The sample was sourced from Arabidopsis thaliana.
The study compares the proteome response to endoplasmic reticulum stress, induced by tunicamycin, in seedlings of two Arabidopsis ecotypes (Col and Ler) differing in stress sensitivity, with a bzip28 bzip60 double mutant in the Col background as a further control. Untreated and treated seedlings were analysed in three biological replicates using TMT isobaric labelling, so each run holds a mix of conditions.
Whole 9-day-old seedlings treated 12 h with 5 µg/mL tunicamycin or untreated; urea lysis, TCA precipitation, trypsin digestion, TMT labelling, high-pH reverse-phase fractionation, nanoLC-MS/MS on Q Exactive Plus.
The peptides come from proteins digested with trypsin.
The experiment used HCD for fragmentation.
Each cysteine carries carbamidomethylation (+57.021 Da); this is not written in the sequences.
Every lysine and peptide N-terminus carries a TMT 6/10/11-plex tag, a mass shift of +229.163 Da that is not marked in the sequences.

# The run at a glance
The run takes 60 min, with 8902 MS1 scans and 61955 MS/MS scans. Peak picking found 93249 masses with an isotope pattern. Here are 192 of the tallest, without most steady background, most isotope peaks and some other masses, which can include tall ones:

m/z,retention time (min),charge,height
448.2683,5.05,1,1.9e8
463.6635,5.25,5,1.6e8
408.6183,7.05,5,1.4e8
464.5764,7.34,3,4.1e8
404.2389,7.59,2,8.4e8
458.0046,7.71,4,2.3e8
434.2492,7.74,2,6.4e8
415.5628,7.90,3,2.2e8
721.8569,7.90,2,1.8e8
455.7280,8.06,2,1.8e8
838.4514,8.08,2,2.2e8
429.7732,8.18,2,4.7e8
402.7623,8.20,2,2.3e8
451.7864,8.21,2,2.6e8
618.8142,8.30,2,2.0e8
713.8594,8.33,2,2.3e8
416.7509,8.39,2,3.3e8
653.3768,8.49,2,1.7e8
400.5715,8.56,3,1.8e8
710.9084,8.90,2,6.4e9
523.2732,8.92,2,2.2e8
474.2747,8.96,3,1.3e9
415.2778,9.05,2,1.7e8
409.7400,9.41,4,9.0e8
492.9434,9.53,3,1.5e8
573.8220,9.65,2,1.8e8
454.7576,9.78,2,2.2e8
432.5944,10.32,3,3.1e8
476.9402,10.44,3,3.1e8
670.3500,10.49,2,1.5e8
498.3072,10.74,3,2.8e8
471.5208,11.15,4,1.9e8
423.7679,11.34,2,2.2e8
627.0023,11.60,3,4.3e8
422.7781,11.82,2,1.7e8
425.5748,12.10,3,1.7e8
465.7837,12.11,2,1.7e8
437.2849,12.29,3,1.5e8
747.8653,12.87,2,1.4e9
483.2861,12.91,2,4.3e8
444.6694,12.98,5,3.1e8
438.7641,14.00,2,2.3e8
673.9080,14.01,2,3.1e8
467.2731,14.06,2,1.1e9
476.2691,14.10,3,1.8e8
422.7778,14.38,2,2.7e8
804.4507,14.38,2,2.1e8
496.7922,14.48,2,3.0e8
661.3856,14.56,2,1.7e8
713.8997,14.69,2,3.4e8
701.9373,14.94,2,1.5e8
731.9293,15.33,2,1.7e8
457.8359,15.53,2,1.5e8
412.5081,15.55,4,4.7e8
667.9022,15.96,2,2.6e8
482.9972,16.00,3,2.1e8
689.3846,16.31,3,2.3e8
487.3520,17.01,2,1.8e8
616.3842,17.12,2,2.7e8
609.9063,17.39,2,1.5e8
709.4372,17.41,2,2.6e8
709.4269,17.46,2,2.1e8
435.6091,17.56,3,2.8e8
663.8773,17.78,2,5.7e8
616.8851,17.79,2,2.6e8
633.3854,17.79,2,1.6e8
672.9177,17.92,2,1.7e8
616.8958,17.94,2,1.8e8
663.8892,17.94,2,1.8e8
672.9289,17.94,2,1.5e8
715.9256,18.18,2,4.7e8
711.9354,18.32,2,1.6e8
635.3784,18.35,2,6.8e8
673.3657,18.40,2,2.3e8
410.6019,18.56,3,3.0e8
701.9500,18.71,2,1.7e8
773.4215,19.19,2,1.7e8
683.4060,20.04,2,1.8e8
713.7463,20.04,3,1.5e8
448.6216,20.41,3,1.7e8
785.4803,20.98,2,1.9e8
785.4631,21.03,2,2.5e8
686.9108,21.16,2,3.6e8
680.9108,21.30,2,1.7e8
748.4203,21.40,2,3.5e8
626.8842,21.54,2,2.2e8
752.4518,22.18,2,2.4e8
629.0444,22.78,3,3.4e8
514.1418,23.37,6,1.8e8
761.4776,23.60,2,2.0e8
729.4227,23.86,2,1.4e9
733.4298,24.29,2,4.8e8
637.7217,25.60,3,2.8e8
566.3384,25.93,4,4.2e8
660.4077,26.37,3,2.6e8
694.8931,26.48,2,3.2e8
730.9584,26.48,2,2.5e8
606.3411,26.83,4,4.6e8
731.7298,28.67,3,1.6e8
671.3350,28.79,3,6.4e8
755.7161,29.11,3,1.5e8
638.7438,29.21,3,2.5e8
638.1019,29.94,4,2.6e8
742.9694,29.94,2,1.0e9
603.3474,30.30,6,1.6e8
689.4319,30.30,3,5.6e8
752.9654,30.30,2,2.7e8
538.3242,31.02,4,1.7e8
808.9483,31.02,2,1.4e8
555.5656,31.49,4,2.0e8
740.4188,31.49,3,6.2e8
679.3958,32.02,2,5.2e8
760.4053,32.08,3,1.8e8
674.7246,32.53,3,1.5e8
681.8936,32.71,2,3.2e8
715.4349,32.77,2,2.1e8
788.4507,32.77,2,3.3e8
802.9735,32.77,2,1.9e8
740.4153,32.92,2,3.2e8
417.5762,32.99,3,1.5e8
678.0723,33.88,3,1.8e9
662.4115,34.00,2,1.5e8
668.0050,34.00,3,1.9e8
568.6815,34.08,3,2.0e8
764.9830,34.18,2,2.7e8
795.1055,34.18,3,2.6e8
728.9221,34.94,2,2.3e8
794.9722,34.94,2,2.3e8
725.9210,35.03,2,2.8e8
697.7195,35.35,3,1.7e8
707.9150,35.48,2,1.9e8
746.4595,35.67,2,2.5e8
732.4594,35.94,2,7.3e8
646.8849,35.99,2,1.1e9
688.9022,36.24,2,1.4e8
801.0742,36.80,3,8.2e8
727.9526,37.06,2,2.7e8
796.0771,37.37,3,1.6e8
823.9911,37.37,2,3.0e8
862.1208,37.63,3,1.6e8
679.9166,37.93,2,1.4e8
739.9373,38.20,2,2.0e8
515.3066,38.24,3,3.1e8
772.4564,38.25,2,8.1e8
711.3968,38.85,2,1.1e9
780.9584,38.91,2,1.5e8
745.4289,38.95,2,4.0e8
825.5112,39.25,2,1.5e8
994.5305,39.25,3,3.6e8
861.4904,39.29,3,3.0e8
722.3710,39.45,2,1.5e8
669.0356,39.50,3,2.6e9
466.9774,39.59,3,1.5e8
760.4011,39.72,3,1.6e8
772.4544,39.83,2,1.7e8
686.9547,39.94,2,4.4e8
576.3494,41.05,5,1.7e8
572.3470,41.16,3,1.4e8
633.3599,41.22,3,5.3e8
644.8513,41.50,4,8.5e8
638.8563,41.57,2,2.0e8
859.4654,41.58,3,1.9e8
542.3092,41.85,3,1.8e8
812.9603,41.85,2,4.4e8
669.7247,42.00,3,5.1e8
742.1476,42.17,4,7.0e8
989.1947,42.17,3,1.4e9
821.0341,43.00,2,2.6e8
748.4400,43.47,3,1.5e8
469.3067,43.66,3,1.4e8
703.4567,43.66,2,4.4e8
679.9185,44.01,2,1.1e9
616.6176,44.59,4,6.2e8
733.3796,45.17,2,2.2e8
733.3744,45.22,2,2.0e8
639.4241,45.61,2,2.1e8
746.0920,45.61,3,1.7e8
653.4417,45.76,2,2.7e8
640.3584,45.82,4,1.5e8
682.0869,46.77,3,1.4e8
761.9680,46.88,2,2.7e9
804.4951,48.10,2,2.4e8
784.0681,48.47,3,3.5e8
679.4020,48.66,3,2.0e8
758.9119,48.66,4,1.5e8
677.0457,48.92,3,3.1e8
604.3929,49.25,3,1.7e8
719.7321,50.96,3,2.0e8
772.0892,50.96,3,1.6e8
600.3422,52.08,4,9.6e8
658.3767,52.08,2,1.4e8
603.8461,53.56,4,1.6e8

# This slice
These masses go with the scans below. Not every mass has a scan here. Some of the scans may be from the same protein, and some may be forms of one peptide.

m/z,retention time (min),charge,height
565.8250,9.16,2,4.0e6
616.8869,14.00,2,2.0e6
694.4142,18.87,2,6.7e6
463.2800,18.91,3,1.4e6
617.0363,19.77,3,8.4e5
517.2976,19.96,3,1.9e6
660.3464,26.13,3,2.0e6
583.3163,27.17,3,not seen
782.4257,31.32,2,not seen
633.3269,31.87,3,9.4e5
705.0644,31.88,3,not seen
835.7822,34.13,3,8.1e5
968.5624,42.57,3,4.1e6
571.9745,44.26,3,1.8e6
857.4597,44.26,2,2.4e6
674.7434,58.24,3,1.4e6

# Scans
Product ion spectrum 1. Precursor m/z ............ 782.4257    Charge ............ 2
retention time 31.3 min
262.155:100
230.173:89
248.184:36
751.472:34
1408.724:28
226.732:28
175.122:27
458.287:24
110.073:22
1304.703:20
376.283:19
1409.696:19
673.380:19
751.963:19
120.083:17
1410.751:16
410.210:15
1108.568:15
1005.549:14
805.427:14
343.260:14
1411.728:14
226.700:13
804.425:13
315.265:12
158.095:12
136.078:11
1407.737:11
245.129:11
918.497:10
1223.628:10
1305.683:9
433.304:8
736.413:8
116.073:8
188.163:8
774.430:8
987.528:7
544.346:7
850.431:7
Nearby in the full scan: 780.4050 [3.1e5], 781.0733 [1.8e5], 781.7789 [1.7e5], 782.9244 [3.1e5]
Leading candidate: unassigned

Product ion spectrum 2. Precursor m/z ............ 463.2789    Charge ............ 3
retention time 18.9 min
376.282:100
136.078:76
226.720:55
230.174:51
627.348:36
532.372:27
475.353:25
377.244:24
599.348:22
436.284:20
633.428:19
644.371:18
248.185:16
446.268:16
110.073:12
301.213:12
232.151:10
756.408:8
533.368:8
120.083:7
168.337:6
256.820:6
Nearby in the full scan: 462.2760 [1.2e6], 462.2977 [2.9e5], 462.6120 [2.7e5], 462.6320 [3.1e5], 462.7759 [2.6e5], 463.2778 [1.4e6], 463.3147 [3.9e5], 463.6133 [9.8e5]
Leading candidate: FSYQTGVK - almost certain
Identified fragments:
- 120.083: imm(F)
- 136.078: imm(Y)
- 230.174: cleaved tag
- 376.282: y1
- 377.244: b1
- 436.284: a2
- 446.268: b2-H2O
- 475.353: y2
- 532.372: y3
- 533.368: y3 iso1
- 599.348: a3
- 627.348: b3
- 633.428: y4

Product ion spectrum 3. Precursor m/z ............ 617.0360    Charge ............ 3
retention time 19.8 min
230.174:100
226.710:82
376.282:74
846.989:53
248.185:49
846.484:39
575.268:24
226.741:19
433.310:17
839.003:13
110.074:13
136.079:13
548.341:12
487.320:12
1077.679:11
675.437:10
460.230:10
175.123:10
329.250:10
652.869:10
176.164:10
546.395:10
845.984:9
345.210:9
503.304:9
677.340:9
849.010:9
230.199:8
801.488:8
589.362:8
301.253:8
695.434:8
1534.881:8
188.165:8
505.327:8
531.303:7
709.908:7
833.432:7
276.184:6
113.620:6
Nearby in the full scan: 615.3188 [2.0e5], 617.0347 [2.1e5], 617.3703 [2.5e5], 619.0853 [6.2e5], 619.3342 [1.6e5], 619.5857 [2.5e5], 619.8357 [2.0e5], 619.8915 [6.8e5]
Leading candidate: DDDELKEIGK - almost certain
Identified fragments:
- 230.174: cleaved tag
- 345.210: b1
- 376.282: y1
- 433.310: y2
- 460.230: b2
- 546.395: y3
- 575.268: b3
- 675.437: y4
- 695.434: y8^2

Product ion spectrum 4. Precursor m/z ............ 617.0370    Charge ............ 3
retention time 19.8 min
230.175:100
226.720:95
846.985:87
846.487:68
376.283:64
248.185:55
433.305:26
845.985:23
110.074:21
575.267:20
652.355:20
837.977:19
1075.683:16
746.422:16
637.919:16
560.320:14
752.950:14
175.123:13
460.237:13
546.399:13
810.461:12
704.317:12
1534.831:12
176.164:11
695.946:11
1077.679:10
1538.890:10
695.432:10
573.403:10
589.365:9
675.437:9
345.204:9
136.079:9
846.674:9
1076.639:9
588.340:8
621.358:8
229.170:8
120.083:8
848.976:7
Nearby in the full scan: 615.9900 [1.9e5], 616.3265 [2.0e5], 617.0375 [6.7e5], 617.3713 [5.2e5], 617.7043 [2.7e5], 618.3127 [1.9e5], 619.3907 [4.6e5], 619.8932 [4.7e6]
Same precursor as scan 3 and at about the same time. Recurring here: that scan's b1, b2, b3, y1, y2, y3, y4 and y8^2.
Leading candidate: DDDELKEIGK - almost certain
Identified fragments:
- 230.175: cleaved tag
- 345.204: b1
- 376.283: y1
- 433.305: y2
- 460.237: b2
- 546.399: y3
- 573.403: y6^2
- 575.267: b3
- 637.919: y7^2
- 652.355: b7^2
- 675.437: y4
- 695.432: y8^2
- 704.317: b4
- 752.950: y9^2

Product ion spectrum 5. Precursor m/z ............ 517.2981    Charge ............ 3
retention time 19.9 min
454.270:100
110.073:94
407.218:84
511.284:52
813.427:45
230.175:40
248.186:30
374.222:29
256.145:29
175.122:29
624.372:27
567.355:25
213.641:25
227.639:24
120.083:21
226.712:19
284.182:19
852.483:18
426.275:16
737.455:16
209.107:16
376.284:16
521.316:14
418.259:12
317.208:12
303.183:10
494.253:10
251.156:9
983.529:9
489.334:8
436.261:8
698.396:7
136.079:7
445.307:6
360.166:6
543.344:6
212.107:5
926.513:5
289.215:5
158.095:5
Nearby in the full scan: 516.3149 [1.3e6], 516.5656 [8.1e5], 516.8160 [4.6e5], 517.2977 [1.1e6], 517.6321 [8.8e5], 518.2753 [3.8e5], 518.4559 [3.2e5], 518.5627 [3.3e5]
Leading candidate: SHLMDLLHAQR - almost certain
Identified fragments:
- 110.073: imm(H)
- 158.095: y1-NH3
- 175.122: y1
- 209.107: internal HA
- 227.639: b2^2
- 230.175: cleaved tag
- 251.156: internal HL
- 256.145: y4^2
- 284.182: b3^2
- 289.215: a1
- 303.183: y2
- 317.208: b1
- 360.166: internal LMD
- 374.222: y3
- 407.218: b5^2
- 426.275: a2
- 436.261: b2-H2O
- 454.270: b2
- 494.253: y4-NH3
- 511.284: y4
- 567.355: b3
- 624.372: y5
- 698.396: b4
- 737.455: y6
- 813.427: b5
- 852.483: y7
- 926.513: b6
- 983.529: y8

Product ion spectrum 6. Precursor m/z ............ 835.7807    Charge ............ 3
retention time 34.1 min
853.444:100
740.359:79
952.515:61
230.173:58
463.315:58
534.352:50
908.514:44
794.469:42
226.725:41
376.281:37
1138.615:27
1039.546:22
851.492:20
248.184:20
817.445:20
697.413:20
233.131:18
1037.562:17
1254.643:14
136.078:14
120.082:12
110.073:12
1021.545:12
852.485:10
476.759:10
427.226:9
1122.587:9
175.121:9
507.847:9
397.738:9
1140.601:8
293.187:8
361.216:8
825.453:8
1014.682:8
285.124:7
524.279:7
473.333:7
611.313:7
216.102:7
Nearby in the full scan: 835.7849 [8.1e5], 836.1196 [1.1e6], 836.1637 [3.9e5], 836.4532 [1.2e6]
Leading candidate: MYSELVSTNITEGGPYASK - almost certain
Identified fragments:
- 136.078: imm(Y)
- 216.102: internal TN
- 230.173: cleaved tag
- 361.216: b1
- 376.281: y1
- 397.738: y5^2
- 463.315: y2
- 524.279: b2
- 534.352: y3
- 611.313: b3
- 697.413: y4
- 740.359: b4
- 794.469: y5
- 825.453: a5
- 851.492: y6
- 852.485: y6 iso1
- 853.444: b5
- 908.514: y7
- 952.515: b6
- 1021.545: b7-H2O
- 1037.562: y8
- 1039.546: b7
- 1122.587: b8-H2O
- 1138.615: y9
- 1140.601: b8
- 1254.643: b9

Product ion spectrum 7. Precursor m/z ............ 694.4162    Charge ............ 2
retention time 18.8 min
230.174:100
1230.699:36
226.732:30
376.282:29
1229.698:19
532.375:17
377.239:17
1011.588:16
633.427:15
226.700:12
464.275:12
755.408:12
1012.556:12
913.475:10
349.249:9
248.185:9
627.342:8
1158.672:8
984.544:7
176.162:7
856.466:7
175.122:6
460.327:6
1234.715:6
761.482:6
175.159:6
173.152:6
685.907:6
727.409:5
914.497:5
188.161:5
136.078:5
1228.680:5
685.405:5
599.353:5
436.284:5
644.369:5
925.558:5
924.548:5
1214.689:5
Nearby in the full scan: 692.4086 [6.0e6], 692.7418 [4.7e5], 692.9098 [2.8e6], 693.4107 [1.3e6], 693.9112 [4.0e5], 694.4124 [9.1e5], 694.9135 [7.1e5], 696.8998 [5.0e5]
Same neutral mass as scan 2, at another charge and at about the same time. Shared peaks include that scan's b1, b3, y1, y3 and y4.
Leading candidate: FSYQTGVK - almost certain
Identified fragments:
- 136.078: imm(Y)
- 230.174: cleaved tag
- 349.249: a1
- 376.282: y1
- 377.239: b1
- 436.284: a2
- 464.275: b2
- 532.375: y3
- 599.353: a3
- 627.342: b3
- 633.427: y4
- 685.405: p-H2O^2
- 685.907: p-NH3^2
- 727.409: a4
- 755.408: b4
- 761.482: y5
- 856.466: b5
- 913.475: b6
- 924.548: y6
- 925.558: y6 iso1
- 984.544: a7
- 1011.588: y7
- 1012.556: b7

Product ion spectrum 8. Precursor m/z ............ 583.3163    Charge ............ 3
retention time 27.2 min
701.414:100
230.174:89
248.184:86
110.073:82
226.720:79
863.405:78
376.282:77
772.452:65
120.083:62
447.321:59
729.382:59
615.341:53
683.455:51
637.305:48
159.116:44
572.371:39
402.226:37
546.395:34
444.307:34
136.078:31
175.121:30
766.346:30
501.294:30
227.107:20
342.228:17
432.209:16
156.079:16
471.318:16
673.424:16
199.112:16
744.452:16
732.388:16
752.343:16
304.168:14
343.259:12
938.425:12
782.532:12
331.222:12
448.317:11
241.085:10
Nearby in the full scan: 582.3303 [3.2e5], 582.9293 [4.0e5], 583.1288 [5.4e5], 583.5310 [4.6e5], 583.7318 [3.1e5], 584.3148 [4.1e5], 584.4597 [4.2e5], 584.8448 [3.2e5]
Leading candidate: TIQEALPEGFEER - almost certain
Identified fragments:
- 120.083: imm(F)
- 175.121: y1
- 230.174: cleaved tag
- 304.168: y2
- 331.222: b1
- 432.209: y7^2
- 444.307: b2
- 572.371: b3
- 637.305: y5
- 673.424: a4
- 701.414: b4
- 744.452: a5
- 766.346: y6
- 772.452: b5
- 863.405: y7

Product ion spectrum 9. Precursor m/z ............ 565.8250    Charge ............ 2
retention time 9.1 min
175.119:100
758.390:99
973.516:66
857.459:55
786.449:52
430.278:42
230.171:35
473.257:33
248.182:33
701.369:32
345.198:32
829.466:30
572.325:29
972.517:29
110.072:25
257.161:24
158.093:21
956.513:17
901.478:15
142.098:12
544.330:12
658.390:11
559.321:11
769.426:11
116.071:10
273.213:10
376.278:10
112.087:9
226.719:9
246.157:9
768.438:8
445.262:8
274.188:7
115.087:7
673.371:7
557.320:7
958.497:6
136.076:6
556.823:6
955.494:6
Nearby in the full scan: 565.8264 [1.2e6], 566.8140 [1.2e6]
Leading candidate: DQVEGVVR - almost certain
Identified fragments:
- 112.087: imm(R-NH3)
- 158.093: y1-NH3
- 175.119: y1
- 230.171: cleaved tag
- 257.161: y2-NH3
- 274.188: y2
- 345.198: b1
- 430.278: y4
- 445.262: a2
- 473.257: b2
- 544.330: a3
- 556.823: p-H2O^2
- 557.320: p-H2O^2 iso1
- 559.321: y5
- 572.325: b3
- 658.390: y6
- 673.371: a4
- 701.369: b4
- 758.390: b5
- 768.438: y7-H2O
- 769.426: y7-NH3
- 786.449: y7
- 829.466: a6
- 857.459: b6

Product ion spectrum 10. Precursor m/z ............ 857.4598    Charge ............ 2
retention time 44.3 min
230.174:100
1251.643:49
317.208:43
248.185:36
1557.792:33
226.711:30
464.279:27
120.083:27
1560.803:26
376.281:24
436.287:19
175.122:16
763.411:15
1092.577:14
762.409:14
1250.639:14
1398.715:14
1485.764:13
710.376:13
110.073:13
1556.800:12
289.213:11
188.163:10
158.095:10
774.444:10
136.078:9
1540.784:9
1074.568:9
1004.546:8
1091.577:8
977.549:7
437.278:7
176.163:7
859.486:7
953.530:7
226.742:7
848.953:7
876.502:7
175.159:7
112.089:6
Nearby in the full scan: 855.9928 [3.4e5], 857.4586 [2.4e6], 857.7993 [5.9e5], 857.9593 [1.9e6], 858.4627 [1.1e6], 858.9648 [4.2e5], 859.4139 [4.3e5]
Leading candidate: SFPSNLESIMFGR - almost certain
Identified fragments:
- 112.089: imm(R-NH3)
- 120.083: imm(F)
- 158.095: y1-NH3
- 175.122: y1
- 230.174: cleaved tag
- 289.213: a1
- 317.208: b1
- 436.287: a2
- 464.279: b2
- 710.376: y6
- 762.409: b5
- 848.953: p-NH3^2
- 1004.546: b7
- 1091.577: b8
- 1250.639: y11

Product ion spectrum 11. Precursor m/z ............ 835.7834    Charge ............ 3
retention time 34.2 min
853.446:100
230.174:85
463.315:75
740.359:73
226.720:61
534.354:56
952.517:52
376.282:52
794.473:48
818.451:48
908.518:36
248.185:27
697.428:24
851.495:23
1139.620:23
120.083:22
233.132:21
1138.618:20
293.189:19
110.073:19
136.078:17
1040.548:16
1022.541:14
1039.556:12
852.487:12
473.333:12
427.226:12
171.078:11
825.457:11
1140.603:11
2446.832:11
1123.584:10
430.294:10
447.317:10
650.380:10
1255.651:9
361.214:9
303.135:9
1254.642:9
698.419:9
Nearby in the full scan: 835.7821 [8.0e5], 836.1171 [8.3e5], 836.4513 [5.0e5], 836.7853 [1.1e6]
Same precursor as scan 6 and at about the same time. Shared peaks include scan 6's b9, y1, y2, y3, y5, y6, y7 and y9.
Leading candidate: MYSELVSTNITEGGPYASK - almost certain
Identified fragments:
- 136.078: imm(Y)
- 230.174: cleaved tag
- 303.135: internal STN
- 361.214: b1
- 376.282: y1
- 463.315: y2
- 534.354: y3
- 740.359: b4
- 794.473: y5
- 825.457: a5
- 851.495: y6
- 852.487: y6 iso1
- 853.446: b5
- 908.518: y7
- 952.517: b6
- 1039.556: b7
- 1040.548: b7 iso1
- 1138.618: y9
- 1139.620: y9 iso1
- 1140.603: b8
- 1254.642: b9
- 1255.651: b9 iso1

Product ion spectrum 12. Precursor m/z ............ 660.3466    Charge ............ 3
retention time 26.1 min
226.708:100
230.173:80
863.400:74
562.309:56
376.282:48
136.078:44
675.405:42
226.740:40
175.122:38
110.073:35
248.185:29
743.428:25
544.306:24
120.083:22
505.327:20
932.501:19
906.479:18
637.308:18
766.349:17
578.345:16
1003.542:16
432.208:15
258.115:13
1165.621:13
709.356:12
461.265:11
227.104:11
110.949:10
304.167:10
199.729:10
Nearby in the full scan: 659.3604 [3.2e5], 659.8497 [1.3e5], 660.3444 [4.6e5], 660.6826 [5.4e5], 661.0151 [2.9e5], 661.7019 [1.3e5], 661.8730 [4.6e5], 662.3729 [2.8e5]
Relative to scan 8, this peptide measures about 231.09 Da heavier. Recurring here: scan 8's y1, y2, y5, y6, y7 and y7^2. Moved by the same mass: that scan's b1 to 562.309 (b4 here), b2 to 675.405 (b5 here), b4 to 932.501 (b7 here), b5 to 1003.542 (b8 here).
Leading candidate: GSSTIQEALPEGFEER - almost certain
Identified fragments:
- 120.083: imm(F)
- 175.122: y1
- 227.104: internal PE
- 230.173: cleaved tag
- 258.115: internal QE
- 304.167: y2
- 432.208: y7^2
- 461.265: b3
- 544.306: b4-H2O
- 562.309: b4
- 637.308: y5
- 675.405: b5
- 709.356: y12^2
- 766.349: y6
- 863.400: y7
- 932.501: b7
- 1003.542: b8

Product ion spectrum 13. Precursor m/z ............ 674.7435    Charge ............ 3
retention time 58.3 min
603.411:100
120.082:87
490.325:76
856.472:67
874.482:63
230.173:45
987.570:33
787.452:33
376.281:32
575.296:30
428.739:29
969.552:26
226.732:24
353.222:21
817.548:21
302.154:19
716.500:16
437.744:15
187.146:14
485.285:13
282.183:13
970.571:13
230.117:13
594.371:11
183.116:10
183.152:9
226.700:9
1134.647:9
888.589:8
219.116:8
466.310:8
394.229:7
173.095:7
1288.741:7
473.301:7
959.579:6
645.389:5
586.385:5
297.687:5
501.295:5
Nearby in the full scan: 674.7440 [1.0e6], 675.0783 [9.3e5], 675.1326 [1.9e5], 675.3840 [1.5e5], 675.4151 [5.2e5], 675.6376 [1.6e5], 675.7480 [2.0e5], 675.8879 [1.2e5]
Leading candidate: ESEVLSLFATIINK - almost certain
Identified fragments:
- 120.082: imm(F)
- 173.095: internal AT
- 219.116: internal FA
- 230.173: cleaved tag
- 376.281: y1
- 473.301: y2-NH3
- 490.325: y2
- 575.296: b3
- 586.385: y3-NH3
- 603.411: y3
- 716.500: y4
- 787.452: b5
- 817.548: y5
- 856.472: b6-H2O
- 874.482: b6
- 888.589: y6
- 959.579: a7
- 969.552: b7-H2O
- 970.571: b7-H2O iso1
- 987.570: b7
- 1134.647: b8

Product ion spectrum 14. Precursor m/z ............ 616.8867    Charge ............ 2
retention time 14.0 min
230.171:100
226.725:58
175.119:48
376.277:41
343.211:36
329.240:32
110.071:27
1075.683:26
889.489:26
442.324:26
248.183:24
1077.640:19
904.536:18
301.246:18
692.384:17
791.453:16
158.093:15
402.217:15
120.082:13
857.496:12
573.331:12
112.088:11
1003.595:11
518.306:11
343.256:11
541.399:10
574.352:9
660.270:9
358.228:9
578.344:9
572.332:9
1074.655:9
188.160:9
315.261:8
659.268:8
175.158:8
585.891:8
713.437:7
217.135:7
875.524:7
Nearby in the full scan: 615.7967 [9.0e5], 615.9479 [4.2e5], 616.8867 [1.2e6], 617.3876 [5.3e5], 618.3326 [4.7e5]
Leading candidate: VIVNSDK - highly likely
Identified fragments:
- 230.171: cleaved tag
- 301.246: a1
- 329.240: b1
- 376.277: y1
- 442.324: b2
- 541.399: b3
- 578.344: y3
- 692.384: y4
- 791.453: y5
- 857.496: b6
- 904.536: y6

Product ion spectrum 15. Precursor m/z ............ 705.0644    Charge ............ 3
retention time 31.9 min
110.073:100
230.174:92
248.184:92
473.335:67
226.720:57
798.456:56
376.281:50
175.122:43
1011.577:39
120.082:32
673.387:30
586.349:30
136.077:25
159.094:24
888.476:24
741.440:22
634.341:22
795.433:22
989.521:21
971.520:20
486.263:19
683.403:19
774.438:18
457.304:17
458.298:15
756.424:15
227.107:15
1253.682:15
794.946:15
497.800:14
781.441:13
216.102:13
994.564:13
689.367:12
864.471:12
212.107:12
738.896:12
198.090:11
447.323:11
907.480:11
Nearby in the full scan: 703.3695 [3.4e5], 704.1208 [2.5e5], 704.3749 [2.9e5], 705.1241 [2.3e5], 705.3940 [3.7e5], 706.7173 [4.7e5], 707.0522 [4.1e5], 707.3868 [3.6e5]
Leading candidate: NLESTNTINVGPNLLER - almost certain
Identified fragments:
- 175.122: y1
- 230.174: cleaved tag
- 457.304: b2
- 586.349: b3
- 673.387: b4
- 741.440: y6
- 756.424: b5-H2O
- 774.438: b5
- 781.441: y7-NH3
- 798.456: y7
- 888.476: b6
- 971.520: b7-H2O
- 989.521: b7
- 994.564: y9-NH3
- 1011.577: y9

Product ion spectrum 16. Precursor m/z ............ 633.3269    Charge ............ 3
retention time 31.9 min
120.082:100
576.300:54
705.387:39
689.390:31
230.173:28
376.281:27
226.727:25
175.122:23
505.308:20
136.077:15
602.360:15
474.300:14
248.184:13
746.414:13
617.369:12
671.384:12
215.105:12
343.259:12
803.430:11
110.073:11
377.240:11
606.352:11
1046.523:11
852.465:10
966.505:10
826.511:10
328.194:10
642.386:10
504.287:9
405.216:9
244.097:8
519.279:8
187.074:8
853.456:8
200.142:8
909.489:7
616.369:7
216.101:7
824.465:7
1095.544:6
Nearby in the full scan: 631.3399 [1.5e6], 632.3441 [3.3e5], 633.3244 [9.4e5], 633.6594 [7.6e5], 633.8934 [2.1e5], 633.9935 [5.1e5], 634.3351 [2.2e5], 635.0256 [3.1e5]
Leading candidate: FQEAFGGENIGACLR - almost certain
Identified fragments:
- 120.082: imm(F)
- 175.122: y1
- 187.074: internal GE
- 216.101: internal EN-CO
- 230.173: cleaved tag
- 244.097: internal EN
- 377.240: b1
- 505.308: b2
- 519.279: y4
- 576.300: y5
- 606.352: a3
- 689.390: y6
- 705.387: b4
- 803.430: y7
- 824.465: a5
- 852.465: b5
- 853.456: b5 iso1
- 909.489: b6
- 966.505: b7
- 1046.523: y10
- 1095.544: b8

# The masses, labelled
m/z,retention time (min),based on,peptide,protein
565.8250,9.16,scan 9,DQVEGVVR,UGT79B2
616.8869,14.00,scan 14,VIVNSDK,JOX2
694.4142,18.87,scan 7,FSYQTGVK,RH11 (or a close relative)
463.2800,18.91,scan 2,FSYQTGVK,RH11 (or a close relative)
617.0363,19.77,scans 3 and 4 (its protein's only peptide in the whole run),DDDELKEIGK,At1g77060 (rests on one peptide)
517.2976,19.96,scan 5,SHLMDLLHAQR,RH11 (or a close relative)
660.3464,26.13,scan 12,GSSTIQEALPEGFEER,UGT79B2 (or a close relative)
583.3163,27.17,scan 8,TIQEALPEGFEER,UGT79B2 (or a close relative)
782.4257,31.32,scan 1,no label,-
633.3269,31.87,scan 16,FQEAFGGENIGACLR,JOX2
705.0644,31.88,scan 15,NLESTNTINVGPNLLER,UGT79B2
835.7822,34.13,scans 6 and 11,MYSELVSTNITEGGPYASK,XPO1
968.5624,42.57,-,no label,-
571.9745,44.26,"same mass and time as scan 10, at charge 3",SFPSNLESIMFGR,STN8
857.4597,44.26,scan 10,SFPSNLESIMFGR,STN8
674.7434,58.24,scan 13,ESEVLSLFATIINK,XPO1 (or a close relative)

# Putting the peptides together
- Scans 2, 5 and 7: 2 peptides of DEAD-box ATP-dependent RNA helicase 11 (RH11, Q8LA13). These scans cover residues 252-259 and 392-402 of its 612 residues. Each could also come from a close relative.
- Scans 6, 11 and 13: 2 peptides of Protein EXPORTIN 1A (XPO1, Q9SMV6). These scans cover residues 726-744 and 800-813 of its 1075 residues. 1 of the peptides could also come from a close relative.
- Scans 8, 9, 12 and 15: 4 peptides of UDP-glycosyltransferase 79B2 (UGT79B2, Q9T080). These scans cover residues 98-105, 176-192 and 298-313 of its 455 residues. 2 of the peptides could also come from a close relative.
- Scans 14 and 16: 2 peptides of Jasmonate-induced oxygenase 2 (JOX2, Q9FFF6). These scans cover residues 211-225 and 303-309 of its 371 residues.